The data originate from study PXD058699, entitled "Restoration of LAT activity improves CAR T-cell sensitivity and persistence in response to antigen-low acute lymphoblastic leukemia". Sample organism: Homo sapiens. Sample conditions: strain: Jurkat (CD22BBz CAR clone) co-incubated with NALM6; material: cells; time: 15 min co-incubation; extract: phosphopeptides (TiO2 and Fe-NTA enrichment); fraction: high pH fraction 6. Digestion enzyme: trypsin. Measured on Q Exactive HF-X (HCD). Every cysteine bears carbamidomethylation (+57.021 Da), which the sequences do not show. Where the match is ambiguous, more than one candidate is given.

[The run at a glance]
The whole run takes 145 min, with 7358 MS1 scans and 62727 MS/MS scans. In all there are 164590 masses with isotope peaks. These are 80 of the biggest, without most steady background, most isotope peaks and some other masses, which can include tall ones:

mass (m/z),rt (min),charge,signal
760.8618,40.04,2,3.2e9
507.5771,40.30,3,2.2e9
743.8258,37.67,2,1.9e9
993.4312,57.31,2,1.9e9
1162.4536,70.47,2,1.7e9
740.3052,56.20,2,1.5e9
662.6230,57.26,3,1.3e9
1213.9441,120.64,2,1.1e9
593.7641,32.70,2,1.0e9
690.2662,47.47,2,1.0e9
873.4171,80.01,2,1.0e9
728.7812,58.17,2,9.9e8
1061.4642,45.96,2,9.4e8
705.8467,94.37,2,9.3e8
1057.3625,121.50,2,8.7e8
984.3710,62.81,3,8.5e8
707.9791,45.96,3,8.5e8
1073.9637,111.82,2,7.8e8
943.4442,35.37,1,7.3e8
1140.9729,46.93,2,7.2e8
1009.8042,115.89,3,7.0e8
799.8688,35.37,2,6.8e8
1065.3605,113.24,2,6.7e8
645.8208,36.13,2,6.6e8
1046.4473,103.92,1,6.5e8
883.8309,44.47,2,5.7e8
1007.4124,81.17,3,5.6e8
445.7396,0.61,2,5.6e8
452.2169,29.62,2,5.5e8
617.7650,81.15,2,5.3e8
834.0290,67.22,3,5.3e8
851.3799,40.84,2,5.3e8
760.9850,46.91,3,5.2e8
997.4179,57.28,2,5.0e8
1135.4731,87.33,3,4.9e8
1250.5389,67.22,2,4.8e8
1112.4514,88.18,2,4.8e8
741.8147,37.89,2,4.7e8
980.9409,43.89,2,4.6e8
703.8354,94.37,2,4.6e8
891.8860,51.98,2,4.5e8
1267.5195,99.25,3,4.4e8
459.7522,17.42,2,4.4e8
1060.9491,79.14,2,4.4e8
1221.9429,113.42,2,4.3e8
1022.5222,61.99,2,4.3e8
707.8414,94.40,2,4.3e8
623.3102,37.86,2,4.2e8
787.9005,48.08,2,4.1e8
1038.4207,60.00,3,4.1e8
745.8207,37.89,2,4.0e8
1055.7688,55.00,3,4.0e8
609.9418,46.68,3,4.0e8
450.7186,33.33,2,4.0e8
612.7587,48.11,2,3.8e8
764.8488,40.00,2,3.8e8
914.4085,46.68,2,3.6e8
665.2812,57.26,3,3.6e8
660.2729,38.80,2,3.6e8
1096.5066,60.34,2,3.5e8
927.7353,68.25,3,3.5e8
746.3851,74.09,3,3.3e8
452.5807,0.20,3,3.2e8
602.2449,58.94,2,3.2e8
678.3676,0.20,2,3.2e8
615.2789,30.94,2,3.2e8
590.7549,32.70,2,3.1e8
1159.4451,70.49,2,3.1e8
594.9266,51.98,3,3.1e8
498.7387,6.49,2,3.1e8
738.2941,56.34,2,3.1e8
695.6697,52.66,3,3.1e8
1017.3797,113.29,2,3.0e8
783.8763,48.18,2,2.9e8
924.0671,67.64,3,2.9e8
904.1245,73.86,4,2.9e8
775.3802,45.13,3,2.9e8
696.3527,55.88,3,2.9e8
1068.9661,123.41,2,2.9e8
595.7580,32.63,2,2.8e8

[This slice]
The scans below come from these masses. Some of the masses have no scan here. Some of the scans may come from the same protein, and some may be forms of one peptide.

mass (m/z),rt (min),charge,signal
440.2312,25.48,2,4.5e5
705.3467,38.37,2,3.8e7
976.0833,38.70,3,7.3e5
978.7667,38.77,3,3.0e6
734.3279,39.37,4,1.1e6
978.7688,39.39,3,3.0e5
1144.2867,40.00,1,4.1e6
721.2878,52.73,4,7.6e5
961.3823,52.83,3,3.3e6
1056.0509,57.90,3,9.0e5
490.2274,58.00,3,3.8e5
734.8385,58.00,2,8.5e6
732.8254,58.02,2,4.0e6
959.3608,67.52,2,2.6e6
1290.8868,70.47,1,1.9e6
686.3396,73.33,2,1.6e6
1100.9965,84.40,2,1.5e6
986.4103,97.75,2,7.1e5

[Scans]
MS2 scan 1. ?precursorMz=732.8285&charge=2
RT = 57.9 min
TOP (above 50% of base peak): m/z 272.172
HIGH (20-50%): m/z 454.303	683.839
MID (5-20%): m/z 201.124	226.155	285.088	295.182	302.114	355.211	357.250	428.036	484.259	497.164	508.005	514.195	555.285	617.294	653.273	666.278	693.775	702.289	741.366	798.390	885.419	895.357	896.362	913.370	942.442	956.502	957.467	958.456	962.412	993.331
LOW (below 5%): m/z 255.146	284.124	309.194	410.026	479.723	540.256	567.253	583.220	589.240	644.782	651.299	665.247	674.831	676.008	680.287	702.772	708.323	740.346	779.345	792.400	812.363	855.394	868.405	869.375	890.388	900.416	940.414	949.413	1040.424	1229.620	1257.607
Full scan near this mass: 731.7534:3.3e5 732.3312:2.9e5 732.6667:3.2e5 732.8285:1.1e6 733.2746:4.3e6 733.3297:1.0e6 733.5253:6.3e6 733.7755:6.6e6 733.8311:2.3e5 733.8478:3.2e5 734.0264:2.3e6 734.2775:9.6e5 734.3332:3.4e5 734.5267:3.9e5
Assignments: 357.250 is y3; 454.303 is y4; 497.164 is b8-H2O^2; 617.294 is y5-H2O; 665.247 is b6-H2O; 683.839 is prec-H3PO4^2; 913.370 is b8-H3PO4; 993.331 is b8-H2O; 1229.620 is y11-H3PO4
ID: HSEEAEFT[Phospho]PPLK, about even; or HS[Phospho]EEAEFTPPLK, about even
These differ only in where the modification sits.

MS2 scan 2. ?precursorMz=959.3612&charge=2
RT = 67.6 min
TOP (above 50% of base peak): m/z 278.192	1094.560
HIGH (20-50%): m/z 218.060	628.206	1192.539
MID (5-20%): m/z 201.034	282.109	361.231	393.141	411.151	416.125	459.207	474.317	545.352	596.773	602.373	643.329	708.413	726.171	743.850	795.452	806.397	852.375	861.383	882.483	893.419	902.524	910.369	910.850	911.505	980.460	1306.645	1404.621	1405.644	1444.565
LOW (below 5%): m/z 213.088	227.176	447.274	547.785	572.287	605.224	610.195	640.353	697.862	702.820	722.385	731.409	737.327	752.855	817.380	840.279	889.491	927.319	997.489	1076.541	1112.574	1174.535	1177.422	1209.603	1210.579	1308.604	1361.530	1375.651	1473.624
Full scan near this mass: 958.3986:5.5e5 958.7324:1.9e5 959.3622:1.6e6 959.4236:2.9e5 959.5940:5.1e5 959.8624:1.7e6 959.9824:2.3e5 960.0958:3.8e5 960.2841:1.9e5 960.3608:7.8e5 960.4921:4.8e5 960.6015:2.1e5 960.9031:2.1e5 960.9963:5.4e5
Assignments: 213.088 is int PD; 218.060 is b2; 278.192 is y2; 361.231 is y3-H3PO4; 416.125 is b4-H3PO4; 459.207 is y3; 474.317 is y4-H3PO4; 545.352 is y5-H3PO4; 547.785 is y10-H3PO4^2; 572.287 is y4; 596.773 is y10^2; 628.206 is b6-H3PO4; 643.329 is y5; 702.820 is y12^2; 708.413 is y6-H3PO4; 737.327 is y13-H3PO4^2; 795.452 is y7-H3PO4; 806.397 is y6; 840.279 is b8-H3PO4; 882.483 is y8-H3PO4; 893.419 is y7; 910.369 is prec-H3PO4^2; 927.319 is b9-H3PO4; 980.460 is y8; 1094.560 is y10-H3PO4; 1174.535 is y10-H2O; 1177.422 is b11-H3PO4; 1192.539 is y10; 1306.645 is y12-H3PO4; 1361.530 is b13-H3PO4; 1404.621 is y12; 1473.624 is y13-H3PO4
ID: GCES[Phospho]PDPDSSYALT[Phospho]PR[Label:13C(6)], almost certain

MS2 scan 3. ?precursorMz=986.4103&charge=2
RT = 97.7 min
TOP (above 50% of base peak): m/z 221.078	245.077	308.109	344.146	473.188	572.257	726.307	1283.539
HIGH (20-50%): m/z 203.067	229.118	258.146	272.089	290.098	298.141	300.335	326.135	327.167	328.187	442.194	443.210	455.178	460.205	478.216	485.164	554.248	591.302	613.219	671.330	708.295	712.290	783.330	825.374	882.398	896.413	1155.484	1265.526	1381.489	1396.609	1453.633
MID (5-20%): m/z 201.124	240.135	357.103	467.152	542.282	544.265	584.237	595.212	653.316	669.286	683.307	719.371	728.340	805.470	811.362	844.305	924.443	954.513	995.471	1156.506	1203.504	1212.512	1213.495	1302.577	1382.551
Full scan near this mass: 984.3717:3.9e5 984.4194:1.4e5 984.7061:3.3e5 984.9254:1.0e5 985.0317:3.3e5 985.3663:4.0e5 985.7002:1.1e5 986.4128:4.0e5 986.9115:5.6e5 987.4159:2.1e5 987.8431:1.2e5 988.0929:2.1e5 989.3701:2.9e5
Assignments: 201.124 is int LS; 203.067 is y2-H2O; 221.078 is y2; 229.118 is int VE; 240.135 is int GLS-H2O; 245.077 is b2; 258.146 is int GLS; 290.098 is y3-H2O; 308.109 is y3; 326.135 is b3-H2O; 328.187 is int VEV; 344.146 is b3; 455.178 is b4-H2O; 460.205 is y5-H2O; 473.188 is b4; 478.216 is y5; 544.265 is a5; 554.248 is b5-H2O; 572.257 is b5; 591.302 is y6; 653.316 is b6-H2O; 671.330 is b6; 728.340 is b7; 1155.484 is b12-H3PO4; 1203.504 is y14-H3PO4; 1212.512 is b13-H3PO4; 1283.539 is b14-H3PO4; 1302.577 is y15-H3PO4; 1382.551 is y15-H2O; 1396.609 is b15-H3PO4; 1453.633 is b16-H3PO4
ID: EDVEVVGGS[Phospho]DGEGAIGLSSD, almost certain

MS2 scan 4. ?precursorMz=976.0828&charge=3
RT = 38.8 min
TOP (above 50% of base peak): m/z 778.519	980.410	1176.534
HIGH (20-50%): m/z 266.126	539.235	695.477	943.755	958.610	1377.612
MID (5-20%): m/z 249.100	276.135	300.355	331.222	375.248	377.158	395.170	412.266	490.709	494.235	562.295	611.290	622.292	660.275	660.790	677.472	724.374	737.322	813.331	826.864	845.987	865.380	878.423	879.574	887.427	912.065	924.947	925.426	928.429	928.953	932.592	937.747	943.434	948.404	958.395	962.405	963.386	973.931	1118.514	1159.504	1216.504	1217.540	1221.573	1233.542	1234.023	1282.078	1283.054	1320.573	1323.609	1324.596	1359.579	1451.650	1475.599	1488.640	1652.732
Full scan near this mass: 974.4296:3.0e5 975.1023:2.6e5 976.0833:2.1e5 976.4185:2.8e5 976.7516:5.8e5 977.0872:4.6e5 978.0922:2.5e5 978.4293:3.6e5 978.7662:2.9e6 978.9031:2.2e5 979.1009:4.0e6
Assignments: 249.100 is b2-NH3; 266.126 is b2; 276.135 is int FQ; 377.158 is b3-H2O; 395.170 is b3; 412.266 is y3; 490.709 is b8^2; 494.235 is b4; 539.235 is b9^2; 622.292 is b5; 660.790 is y12-H3PO4^2; 724.374 is y6-H3PO4; 737.322 is b6; 826.864 is y15-H3PO4^2; 865.380 is b7; 887.427 is y7-H3PO4; 924.947 is y17-H3PO4^2; 943.434 is prec-H3PO4^3; 962.405 is b8-H2O; 963.386 is b8-NH3; 973.931 is y17^2; 980.410 is b8; 1118.514 is y10-H3PO4; 1159.504 is b10-NH3; 1176.534 is b10; 1216.504 is y10; 1217.540 is y22-H3PO4^2; 1233.542 is y11-H3PO4; 1282.078 is y23-H3PO4^2; 1320.573 is y12-H3PO4; 1323.609 is b11; 1377.612 is y13-H3PO4; 1451.650 is b12; 1475.599 is y13; 1652.732 is y15-H3PO4
ID: HQEVQDQDPVFQGSDSSGYQS[Phospho]DHKK, almost certain

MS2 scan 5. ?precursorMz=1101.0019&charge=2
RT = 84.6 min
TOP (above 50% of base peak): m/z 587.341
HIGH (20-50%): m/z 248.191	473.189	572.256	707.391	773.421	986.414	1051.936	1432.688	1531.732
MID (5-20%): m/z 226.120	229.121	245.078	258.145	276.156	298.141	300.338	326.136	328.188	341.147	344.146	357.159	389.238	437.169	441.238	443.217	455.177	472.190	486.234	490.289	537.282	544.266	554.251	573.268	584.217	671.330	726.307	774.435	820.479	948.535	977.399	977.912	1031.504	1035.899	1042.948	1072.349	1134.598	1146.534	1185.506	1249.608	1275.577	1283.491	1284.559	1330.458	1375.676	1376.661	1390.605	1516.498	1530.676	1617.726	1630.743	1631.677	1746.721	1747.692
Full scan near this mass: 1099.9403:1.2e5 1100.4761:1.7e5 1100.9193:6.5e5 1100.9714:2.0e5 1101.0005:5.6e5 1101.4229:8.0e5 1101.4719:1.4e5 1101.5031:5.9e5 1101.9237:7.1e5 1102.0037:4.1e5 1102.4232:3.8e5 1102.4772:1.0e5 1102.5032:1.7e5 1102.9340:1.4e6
Against scan 3, this peptide measures about 229.18 Da heavier. Shared peaks include that scan's b2, b3, b4, b5 and b6. Shifted by that mass: that scan's y3 to 537.282 (y5 here), y5 to 707.391 (y7 here), y6 to 820.479 (y8 here).
Assignments: 245.078 is b2; 248.191 is y2; 258.145 is int GLS; 326.136 is b3-H2O; 328.188 is int VEV; 344.146 is b3; 443.217 is int DVEV; 455.177 is b4-H2O; 473.189 is b4; 537.282 is y5; 544.266 is a5; 554.251 is b5-H2O; 572.256 is b5; 671.330 is b6; 707.391 is y7; 820.479 is y8; 948.535 is y10; 1134.598 is y12; 1249.608 is y13; 1375.676 is y15-H3PO4; 1432.688 is y16-H3PO4; 1530.676 is y16
ID: EDVEVVGGS[Phospho]DGEGAIGLSSDPK[Label:2H(4)], highly likely

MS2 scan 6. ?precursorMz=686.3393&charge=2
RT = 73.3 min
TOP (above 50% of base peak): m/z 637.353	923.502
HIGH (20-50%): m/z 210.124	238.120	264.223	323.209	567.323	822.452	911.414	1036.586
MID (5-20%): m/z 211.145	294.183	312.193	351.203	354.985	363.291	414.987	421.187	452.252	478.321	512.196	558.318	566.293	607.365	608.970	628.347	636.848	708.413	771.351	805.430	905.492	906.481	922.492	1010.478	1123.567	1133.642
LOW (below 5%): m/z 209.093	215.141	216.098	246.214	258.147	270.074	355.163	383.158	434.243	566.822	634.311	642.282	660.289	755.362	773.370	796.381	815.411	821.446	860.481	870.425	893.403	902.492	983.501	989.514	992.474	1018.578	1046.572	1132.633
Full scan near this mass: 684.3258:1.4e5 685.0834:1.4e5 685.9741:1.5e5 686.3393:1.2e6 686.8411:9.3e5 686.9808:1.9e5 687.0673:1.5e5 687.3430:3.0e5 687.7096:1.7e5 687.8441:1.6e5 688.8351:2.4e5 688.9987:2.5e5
Assignments: 211.145 is int PL; 215.141 is int LT; 216.098 is int TN; 238.120 is b3-H3PO4; 246.214 is y2-H2O; 264.223 is y2; 294.183 is int PLT-H2O; 312.193 is int PLT; 351.203 is b4-H3PO4; 363.291 is y3; 452.252 is b5-H3PO4; 478.321 is y4; 558.318 is y10-H2O^2; 566.293 is b6-H3PO4; 567.323 is y10^2; 607.365 is y5; 637.353 is prec-H3PO4^2; 708.413 is y6; 796.381 is b8-H3PO4; 805.430 is y7-NH3; 822.452 is y7; 905.492 is y8-H2O; 906.481 is y8-NH3; 911.414 is b9-H3PO4; 923.502 is y8; 1010.478 is b10-H3PO4; 1018.578 is y9-H2O; 1036.586 is y9; 1123.567 is b11-H3PO4; 1133.642 is y10
ID: GT[Phospho]PLTNTEDVLK[Label:2H(4)], almost certain

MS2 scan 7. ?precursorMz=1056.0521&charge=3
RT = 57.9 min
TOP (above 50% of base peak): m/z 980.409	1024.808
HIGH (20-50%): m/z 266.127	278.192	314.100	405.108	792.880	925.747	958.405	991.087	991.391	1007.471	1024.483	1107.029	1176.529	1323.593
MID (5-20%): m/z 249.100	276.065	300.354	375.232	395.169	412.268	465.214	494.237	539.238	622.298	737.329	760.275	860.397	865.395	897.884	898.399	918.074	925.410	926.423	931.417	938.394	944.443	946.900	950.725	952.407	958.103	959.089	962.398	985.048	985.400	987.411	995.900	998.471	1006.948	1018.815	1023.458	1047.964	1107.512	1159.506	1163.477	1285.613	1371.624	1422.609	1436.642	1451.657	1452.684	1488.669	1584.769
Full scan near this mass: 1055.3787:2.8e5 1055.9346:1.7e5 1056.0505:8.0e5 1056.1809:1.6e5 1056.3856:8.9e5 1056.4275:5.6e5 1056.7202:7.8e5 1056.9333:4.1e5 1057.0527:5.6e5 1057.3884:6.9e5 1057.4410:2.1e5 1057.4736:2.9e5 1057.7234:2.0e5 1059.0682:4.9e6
Assignments: 249.100 is b2-NH3; 266.127 is b2; 395.169 is b3; 412.268 is y3; 494.237 is b4; 539.238 is b9^2; 622.298 is b5; 737.329 is b6; 865.395 is b7; 944.443 is y8-H3PO4; 962.398 is b8-H2O; 980.409 is b8; 985.400 is y7; 1159.506 is b10-NH3; 1176.529 is b10; 1323.593 is b11; 1451.657 is b12
ID: HQEVQDQDPVFQGS[Phospho]DS[Phospho]S[Phospho]GYQS[Phospho]DHKK, about even; or HQEVQDQDPVFQGSDS[Phospho]S[Phospho]GY[Phospho]QS[Phospho]DHKK, less likely; or HQEVQDQDPVFQGS[Phospho]DS[Phospho]SGY[Phospho]QS[Phospho]DHKK, less likely; or HQEVQDQDPVFQGS[Phospho]DS[Phospho]S[Phospho]GY[Phospho]QSDHKK, less likely
These differ only in where the modification sits.

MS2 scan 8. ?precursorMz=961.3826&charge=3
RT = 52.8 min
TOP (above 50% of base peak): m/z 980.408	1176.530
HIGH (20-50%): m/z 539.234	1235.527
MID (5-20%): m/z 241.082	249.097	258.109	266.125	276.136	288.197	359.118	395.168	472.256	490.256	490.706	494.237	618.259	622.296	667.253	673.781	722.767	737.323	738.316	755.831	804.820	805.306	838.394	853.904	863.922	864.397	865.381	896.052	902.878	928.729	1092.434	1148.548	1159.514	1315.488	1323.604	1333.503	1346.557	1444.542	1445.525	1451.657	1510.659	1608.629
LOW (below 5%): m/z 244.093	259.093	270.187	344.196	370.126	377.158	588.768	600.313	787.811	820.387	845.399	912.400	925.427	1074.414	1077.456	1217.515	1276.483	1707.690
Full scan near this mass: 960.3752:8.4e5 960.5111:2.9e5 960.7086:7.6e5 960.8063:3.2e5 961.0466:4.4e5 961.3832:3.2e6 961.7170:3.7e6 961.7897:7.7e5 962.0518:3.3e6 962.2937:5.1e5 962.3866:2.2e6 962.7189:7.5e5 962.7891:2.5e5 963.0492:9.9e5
Compared with scan 4, this peptide measures about 44.10 Da lighter. The peaks in common include that scan's b6, b7, b8, b8^2, b9^2, b10, b11 and b12.
Assignments: 244.093 is int QD; 249.097 is b2-NH3; 258.109 is int QE; 266.125 is b2; 270.187 is y2-H2O; 276.136 is int FQ; 288.197 is y2; 344.196 is int PVF; 359.118 is int DQD; 377.158 is b3-H2O; 395.168 is b3; 472.256 is int PVFQ; 490.256 is y4; 490.706 is b8^2; 494.237 is b4; 539.234 is b9^2; 588.768 is b10^2; 622.296 is b5; 667.253 is y12-H3PO4^2; 737.323 is b6; 804.820 is y14-H3PO4^2; 820.387 is y7-H2O; 838.394 is y7; 865.381 is b7; 902.878 is y16-H3PO4^2; 925.427 is y8; 928.729 is prec-H3PO4^3; 980.408 is b8; 1074.414 is y9-H2O; 1077.456 is b9; 1092.434 is y9; 1159.514 is b10-NH3; 1176.530 is b10; 1276.483 is y11-H3PO4; 1323.604 is b11; 1333.503 is y12-H3PO4; 1451.657 is b12; 1608.629 is y14-H3PO4; 1707.690 is y15-H3PO4
ID: HQEVQDQDPVFQGS[Phospho]DS[Phospho]SGYQSDHK[Label:2H(4)], highly likely; or HQEVQDQDPVFQGS[Phospho]DSS[Phospho]GYQSDHK[Label:2H(4)], less likely
These differ only in where the modification sits.

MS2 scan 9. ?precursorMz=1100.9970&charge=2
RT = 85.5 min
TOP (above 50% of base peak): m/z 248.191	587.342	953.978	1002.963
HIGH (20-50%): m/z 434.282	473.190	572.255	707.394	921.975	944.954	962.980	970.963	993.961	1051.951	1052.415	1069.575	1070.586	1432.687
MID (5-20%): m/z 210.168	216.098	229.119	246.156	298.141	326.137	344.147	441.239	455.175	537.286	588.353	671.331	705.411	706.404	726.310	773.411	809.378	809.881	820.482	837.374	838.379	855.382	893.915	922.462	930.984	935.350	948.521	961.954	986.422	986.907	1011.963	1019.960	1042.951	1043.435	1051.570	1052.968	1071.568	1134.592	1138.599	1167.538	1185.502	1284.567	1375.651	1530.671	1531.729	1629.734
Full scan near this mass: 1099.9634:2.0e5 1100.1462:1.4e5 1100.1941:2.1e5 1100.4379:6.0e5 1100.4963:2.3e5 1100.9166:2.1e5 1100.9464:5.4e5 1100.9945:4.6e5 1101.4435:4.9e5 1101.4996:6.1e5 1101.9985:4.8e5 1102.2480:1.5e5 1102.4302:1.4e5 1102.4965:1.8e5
Same precursor as scan 5. Shared peaks include that scan's b6, y2, y5, y7, y8, y10, y12 and y16.
Assignments: 248.191 is y2; 326.137 is b3-H2O; 344.147 is b3; 455.175 is b4-H2O; 473.190 is b4; 537.286 is y5; 572.255 is b5; 671.331 is b6; 707.394 is y7; 820.482 is y8; 948.521 is y10; 1134.592 is y12; 1375.651 is y15-H3PO4; 1432.687 is y16-H3PO4; 1530.671 is y16; 1531.729 is y17-H3PO4; 1629.734 is y17
ID: EDVEVVGGS[Phospho]DGEGAIGLSSDPK[Label:2H(4)], almost certain

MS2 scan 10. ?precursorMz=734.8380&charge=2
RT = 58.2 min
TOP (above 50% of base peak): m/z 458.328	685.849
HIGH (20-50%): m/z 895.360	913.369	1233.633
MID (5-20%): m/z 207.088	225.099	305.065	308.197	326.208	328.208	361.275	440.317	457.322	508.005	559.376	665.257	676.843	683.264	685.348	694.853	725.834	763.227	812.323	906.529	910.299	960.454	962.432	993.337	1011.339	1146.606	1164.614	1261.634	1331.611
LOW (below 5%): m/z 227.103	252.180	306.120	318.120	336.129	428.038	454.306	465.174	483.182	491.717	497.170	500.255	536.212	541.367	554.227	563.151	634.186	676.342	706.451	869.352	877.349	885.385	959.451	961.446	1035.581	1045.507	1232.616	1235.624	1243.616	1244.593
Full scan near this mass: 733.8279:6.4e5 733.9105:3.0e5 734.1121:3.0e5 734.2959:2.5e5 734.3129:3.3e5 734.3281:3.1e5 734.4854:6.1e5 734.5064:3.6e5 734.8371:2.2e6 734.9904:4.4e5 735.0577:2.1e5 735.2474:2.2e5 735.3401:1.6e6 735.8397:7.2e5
Assignments: 207.088 is b2-H3PO4; 305.065 is b2; 308.197 is int PPL; 336.129 is b3-H3PO4; 361.275 is y3; 440.317 is y4-H2O; 458.328 is y4; 465.174 is b4-H3PO4; 497.170 is b8-H2O^2; 536.212 is b5-H3PO4; 541.367 is y5-H2O; 559.376 is y5; 563.151 is b4; 634.186 is b5; 665.257 is b6-H3PO4; 685.849 is prec-H3PO4^2; 706.451 is y6; 725.834 is prec-H2O^2; 763.227 is b6; 812.323 is b7-H3PO4; 906.529 is y8; 910.299 is b7; 913.369 is b8-H3PO4; 993.337 is b8-H2O; 1011.339 is b8; 1146.606 is y10-H2O; 1164.614 is y10; 1233.633 is y11-H3PO4; 1331.611 is y11
ID: HS[Phospho]EEAEFTPPLK[Label:2H(4)], almost certain

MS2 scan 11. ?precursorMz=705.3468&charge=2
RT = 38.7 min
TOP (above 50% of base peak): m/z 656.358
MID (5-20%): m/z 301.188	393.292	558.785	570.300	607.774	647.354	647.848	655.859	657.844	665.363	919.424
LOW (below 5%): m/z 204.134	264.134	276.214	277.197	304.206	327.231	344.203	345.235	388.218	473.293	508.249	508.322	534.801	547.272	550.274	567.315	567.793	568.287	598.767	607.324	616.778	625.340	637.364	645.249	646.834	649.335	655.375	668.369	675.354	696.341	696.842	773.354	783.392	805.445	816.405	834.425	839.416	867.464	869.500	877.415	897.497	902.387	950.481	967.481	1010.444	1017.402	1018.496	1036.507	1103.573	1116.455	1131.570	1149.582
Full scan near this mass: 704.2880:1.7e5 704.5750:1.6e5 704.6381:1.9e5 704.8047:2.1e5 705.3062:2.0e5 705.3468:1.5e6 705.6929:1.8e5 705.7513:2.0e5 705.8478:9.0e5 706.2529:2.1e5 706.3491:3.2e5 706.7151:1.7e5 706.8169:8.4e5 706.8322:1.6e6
Assignments: 276.214 is b2; 277.197 is y2-NH3; 345.235 is b3-H3PO4; 393.292 is y3; 473.293 is b4-H3PO4; 508.322 is y4; 637.364 is y5; 656.358 is prec-H3PO4^2; 675.354 is b6-H3PO4; 696.341 is prec-H2O^2; 696.842 is prec-NH3^2; 839.416 is y7; 919.424 is b8-H3PO4; 967.481 is y8; 1017.402 is b8; 1018.496 is b9-H3PO4; 1036.507 is y9-H3PO4; 1131.570 is b10-H3PO4; 1149.582 is y10-H3PO4
ID: R[Label:13C(6)]LS[Phospho]QSDEDVIR[Label:13C(6)], almost certain

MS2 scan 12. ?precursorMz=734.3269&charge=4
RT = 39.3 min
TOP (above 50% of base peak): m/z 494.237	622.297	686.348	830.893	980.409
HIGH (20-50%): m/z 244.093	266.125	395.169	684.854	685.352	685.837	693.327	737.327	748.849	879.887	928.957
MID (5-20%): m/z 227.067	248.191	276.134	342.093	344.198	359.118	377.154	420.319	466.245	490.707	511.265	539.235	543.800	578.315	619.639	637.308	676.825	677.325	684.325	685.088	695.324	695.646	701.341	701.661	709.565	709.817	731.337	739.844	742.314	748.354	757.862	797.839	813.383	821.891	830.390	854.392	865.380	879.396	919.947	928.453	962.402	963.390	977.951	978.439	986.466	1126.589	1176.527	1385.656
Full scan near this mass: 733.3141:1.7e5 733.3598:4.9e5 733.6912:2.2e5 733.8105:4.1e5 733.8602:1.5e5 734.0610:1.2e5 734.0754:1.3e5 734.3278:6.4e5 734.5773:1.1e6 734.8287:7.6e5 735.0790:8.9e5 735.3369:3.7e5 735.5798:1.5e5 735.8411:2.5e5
Compared with scan 4, the neutral mass is about 8.05 Da heavier. Shared peaks include that scan's b4, b5, b6, b7, b8, b8^2, b9^2 and b10. Moved by the same mass, divided by the ion's charge: that scan's y3 to 420.319, y17^2 to 977.951.
Assignments: 244.093 is int QD; 266.125 is b2; 276.134 is int FQ; 344.198 is int PVF; 359.118 is int DQD; 377.154 is b3-H2O; 395.169 is b3; 420.319 is y3; 466.245 is a4; 490.707 is b8^2; 494.237 is b4; 539.235 is b9^2; 622.297 is b5; 684.325 is y5-H2O; 693.327 is y13-H3PO4^2; 737.327 is b6; 742.314 is y13^2; 797.839 is y14-NH3^2; 813.383 is y6-NH3; 830.893 is y15-H3PO4^2; 865.380 is b7; 879.887 is y15^2; 928.957 is y17-H3PO4^2; 962.402 is b8-H2O; 963.390 is b8-NH3; 977.951 is y17^2; 980.409 is b8; 986.466 is y18-H3PO4^2; 1126.589 is y10-H3PO4; 1176.527 is b10; 1385.656 is y13-H3PO4
ID: HQEVQDQDPVFQGSDSSGYQS[Phospho]DHK[Label:2H(4)]K[Label:2H(4)], highly likely

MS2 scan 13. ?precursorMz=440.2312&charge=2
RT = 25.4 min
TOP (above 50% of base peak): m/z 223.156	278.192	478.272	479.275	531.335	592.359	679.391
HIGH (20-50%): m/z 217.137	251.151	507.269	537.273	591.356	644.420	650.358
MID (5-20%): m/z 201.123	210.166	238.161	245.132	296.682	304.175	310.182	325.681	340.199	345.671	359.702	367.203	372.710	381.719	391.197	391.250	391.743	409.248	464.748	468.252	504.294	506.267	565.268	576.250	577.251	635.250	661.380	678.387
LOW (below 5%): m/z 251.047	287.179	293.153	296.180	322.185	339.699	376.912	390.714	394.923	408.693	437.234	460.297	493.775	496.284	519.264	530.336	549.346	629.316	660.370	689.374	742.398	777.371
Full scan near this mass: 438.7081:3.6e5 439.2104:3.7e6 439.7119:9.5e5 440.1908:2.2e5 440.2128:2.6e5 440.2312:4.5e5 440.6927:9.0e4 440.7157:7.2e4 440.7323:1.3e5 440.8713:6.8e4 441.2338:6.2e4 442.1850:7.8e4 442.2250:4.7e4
Assignments: 223.156 is a2; 251.151 is b2; 278.192 is y2; 304.175 is b3-H2O; 322.185 is b3; 391.250 is prec-H3PO4^2; 460.297 is y4-H3PO4; 504.294 is b5-H3PO4; 531.335 is y5-H3PO4; 629.316 is y5; 644.420 is y6-H3PO4; 742.398 is y6
ID: HIALS[Phospho]PR[Label:13C(6)], about even; or HLALS[Phospho]PR[Label:13C(6)], about even
The sequence fits with Ile and with Leu.

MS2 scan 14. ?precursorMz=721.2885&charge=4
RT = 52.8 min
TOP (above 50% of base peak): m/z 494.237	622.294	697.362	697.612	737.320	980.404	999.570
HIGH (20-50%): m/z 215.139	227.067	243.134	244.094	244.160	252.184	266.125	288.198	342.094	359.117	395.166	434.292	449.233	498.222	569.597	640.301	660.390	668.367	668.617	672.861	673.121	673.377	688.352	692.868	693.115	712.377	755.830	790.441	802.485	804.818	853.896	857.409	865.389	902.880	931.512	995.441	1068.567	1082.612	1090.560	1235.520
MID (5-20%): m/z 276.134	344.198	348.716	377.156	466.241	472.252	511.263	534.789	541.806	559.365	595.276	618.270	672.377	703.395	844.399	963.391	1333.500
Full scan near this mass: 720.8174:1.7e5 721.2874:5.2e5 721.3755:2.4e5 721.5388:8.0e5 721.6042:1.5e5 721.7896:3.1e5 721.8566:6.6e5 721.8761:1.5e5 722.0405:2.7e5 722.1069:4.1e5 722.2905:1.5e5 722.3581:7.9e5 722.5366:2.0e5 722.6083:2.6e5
Assignments: 266.125 is b2; 288.198 is y2; 344.198 is int PVF; 359.117 is int DQD; 377.156 is b3-H2O; 395.166 is b3; 466.241 is a4; 472.252 is y4-H3PO4; 494.237 is b4; 622.294 is b5; 737.320 is b6; 804.818 is y14-H3PO4^2; 865.389 is b7; 902.880 is y16-H3PO4^2; 963.391 is b8-NH3; 980.404 is b8; 1333.500 is y12-H3PO4
ID: HQEVQDQDPVFQGSDS[Phospho]SGYQS[Phospho]DHK[Label:2H(4)], less likely; or HQEVQDQDPVFQGSDSS[Phospho]GYQS[Phospho]DHK[Label:2H(4)], less likely; or HQEVQDQDPVFQGS[Phospho]DSSGYQS[Phospho]DHK[Label:2H(4)], less likely
These differ only in where the modification sits.

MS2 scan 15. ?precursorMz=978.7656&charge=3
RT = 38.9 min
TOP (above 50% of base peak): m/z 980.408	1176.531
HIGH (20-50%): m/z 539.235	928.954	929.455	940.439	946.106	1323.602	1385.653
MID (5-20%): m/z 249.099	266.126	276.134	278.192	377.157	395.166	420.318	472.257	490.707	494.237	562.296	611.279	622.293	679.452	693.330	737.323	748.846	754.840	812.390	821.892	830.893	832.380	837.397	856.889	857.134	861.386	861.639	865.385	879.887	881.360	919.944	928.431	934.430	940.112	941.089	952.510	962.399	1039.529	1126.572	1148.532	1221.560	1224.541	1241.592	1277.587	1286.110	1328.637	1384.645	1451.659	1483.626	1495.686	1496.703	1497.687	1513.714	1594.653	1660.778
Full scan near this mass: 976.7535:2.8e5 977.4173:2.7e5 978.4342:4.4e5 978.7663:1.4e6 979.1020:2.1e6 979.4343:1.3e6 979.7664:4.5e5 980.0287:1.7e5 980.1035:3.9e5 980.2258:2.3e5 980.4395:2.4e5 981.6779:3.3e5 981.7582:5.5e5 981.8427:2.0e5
Same neutral mass as scan 12, at another charge and at about the same time. The peaks in common include scan 12's b6, b7, b8, b8^2, b9^2, b10, y3 and y15^2.
Assignments: 249.099 is b2-NH3; 266.126 is b2; 276.134 is int FQ; 377.157 is b3-H2O; 395.166 is b3; 420.318 is y3; 472.257 is int PVFQ; 490.707 is b8^2; 494.237 is b4; 539.235 is b9^2; 622.293 is b5; 693.330 is y13-H3PO4^2; 737.323 is b6; 754.840 is b13^2; 812.390 is y6-H2O; 830.893 is y15-H3PO4^2; 865.385 is b7; 879.887 is y15^2; 928.954 is y17-H3PO4^2; 929.455 is y17-H3PO4^2+i; 946.106 is prec-H3PO4^3; 952.510 is y8-H3PO4; 962.399 is b8-H2O; 980.408 is b8; 1039.529 is y9-H3PO4; 1126.572 is y10-H3PO4; 1148.532 is a10; 1176.531 is b10; 1221.560 is y22-H3PO4^2; 1224.541 is y10; 1241.592 is y11-H3PO4; 1286.110 is y23-H3PO4^2; 1323.602 is b11; 1328.637 is y12-H3PO4; 1385.653 is y13-H3PO4; 1451.659 is b12; 1483.626 is y13; 1513.714 is y14-H3PO4; 1594.653 is y14-NH3; 1660.778 is y15-H3PO4
ID: HQEVQDQDPVFQGSDSSGYQS[Phospho]DHK[Label:2H(4)]K[Label:2H(4)], almost certain

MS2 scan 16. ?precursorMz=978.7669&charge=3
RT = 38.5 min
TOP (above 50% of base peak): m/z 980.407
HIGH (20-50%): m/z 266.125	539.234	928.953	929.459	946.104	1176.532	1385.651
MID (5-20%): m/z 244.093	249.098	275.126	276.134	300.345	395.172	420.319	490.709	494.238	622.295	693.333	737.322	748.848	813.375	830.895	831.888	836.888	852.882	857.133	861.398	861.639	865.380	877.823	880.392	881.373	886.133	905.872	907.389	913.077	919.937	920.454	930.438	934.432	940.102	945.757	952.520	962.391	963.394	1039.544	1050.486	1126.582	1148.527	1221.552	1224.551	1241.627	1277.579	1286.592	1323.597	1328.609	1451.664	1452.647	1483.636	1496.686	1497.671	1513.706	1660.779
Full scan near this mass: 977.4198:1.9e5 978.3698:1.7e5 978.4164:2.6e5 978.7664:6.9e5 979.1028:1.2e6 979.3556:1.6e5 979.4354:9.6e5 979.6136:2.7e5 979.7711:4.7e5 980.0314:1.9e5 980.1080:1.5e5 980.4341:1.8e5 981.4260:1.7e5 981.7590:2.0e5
The same neutral mass as scan 12, in a different charge state. Recurring here: that scan's b5, b6, b7, b8, b8^2, b9^2, b10 and y3.
Assignments: 244.093 is int QD; 249.098 is b2-NH3; 266.125 is b2; 276.134 is int FQ; 395.172 is b3; 420.319 is y3; 490.709 is b8^2; 494.238 is b4; 539.234 is b9^2; 622.295 is b5; 693.333 is y13-H3PO4^2; 737.322 is b6; 813.375 is y6-NH3; 830.895 is y15-H3PO4^2; 865.380 is b7; 928.953 is y17-H3PO4^2; 929.459 is y17-H3PO4^2+i; 946.104 is prec-H3PO4^3; 952.520 is y8-H3PO4; 962.391 is b8-H2O; 963.394 is b8-H2O+i; 980.407 is b8; 1039.544 is y9-H3PO4; 1050.486 is y8; 1126.582 is y10-H3PO4; 1176.532 is b10; 1224.551 is y10; 1323.597 is b11; 1385.651 is y13-H3PO4; 1451.664 is b12; 1483.636 is y13; 1513.706 is y14-H3PO4; 1660.779 is y15-H3PO4
ID: HQEVQDQDPVFQGSDSSGYQS[Phospho]DHK[Label:2H(4)]K[Label:2H(4)], almost certain

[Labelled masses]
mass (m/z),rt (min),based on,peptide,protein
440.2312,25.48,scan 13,HIALS[Phospho]PR[Label:13C(6)] (I or L uncertain),POLR1F (or a close relative)
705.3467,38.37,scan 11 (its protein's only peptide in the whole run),R[Label:13C(6)]LS[Phospho]QSDEDVIR[Label:13C(6)],WDR26 (rests on one peptide)
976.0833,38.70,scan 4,HQEVQDQDPVFQGSDSSGYQS[Phospho]DHKK,POLR1F
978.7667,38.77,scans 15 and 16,HQEVQDQDPVFQGSDSSGYQS[Phospho]DHK[Label:2H(4)]K[Label:2H(4)],POLR1F
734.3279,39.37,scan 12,HQEVQDQDPVFQGSDSSGYQS[Phospho]DHK[Label:2H(4)]K[Label:2H(4)],POLR1F
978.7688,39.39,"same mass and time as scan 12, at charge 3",HQEVQDQDPVFQGSDSSGYQS[Phospho]DHK[Label:2H(4)]K[Label:2H(4)],POLR1F
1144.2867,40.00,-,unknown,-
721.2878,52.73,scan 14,HQEVQDQDPVFQGSDS[Phospho]SGYQS[Phospho]DHK[Label:2H(4)] (only a guess),"POLR1F, if the peptide is right"
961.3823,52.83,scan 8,HQEVQDQDPVFQGS[Phospho]DS[Phospho]SGYQSDHK[Label:2H(4)] (site uncertain),POLR1F
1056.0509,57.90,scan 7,HQEVQDQDPVFQGS[Phospho]DS[Phospho]S[Phospho]GYQS[Phospho]DHKK (site uncertain),POLR1F
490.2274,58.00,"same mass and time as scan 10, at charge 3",HS[Phospho]EEAEFTPPLK[Label:2H(4)],POLR1F
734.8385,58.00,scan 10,HS[Phospho]EEAEFTPPLK[Label:2H(4)],POLR1F
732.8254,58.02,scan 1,HSEEAEFT[Phospho]PPLK (site uncertain),POLR1F
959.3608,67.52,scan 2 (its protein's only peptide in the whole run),GCES[Phospho]PDPDSSYALT[Phospho]PR[Label:13C(6)],MEF2C (rests on one peptide)
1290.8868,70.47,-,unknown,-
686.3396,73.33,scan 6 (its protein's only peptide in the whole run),GT[Phospho]PLTNTEDVLK[Label:2H(4)],POLR3G (rests on one peptide)
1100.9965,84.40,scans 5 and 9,EDVEVVGGS[Phospho]DGEGAIGLSSDPK[Label:2H(4)],CDC26
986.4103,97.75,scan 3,EDVEVVGGS[Phospho]DGEGAIGLSSD,CDC26

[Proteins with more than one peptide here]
- Scans 1, 4, 7, 8, 10, 12, 13, 15 and 16: 4 peptides of DNA-directed RNA polymerase I subunit RPA43 (POLR1F, Q3B726). These scans cover residues 56-62, 284-308 and 315-326 of its 338 residues. 1 of the peptides could also come from a close relative. Scan 14 may belong here too.
- Scans 3, 5 and 9: 2 peptides of Anaphase-promoting complex subunit CDC26 (CDC26, Q8NHZ8). These scans cover residues 34-55 of its 85 residues.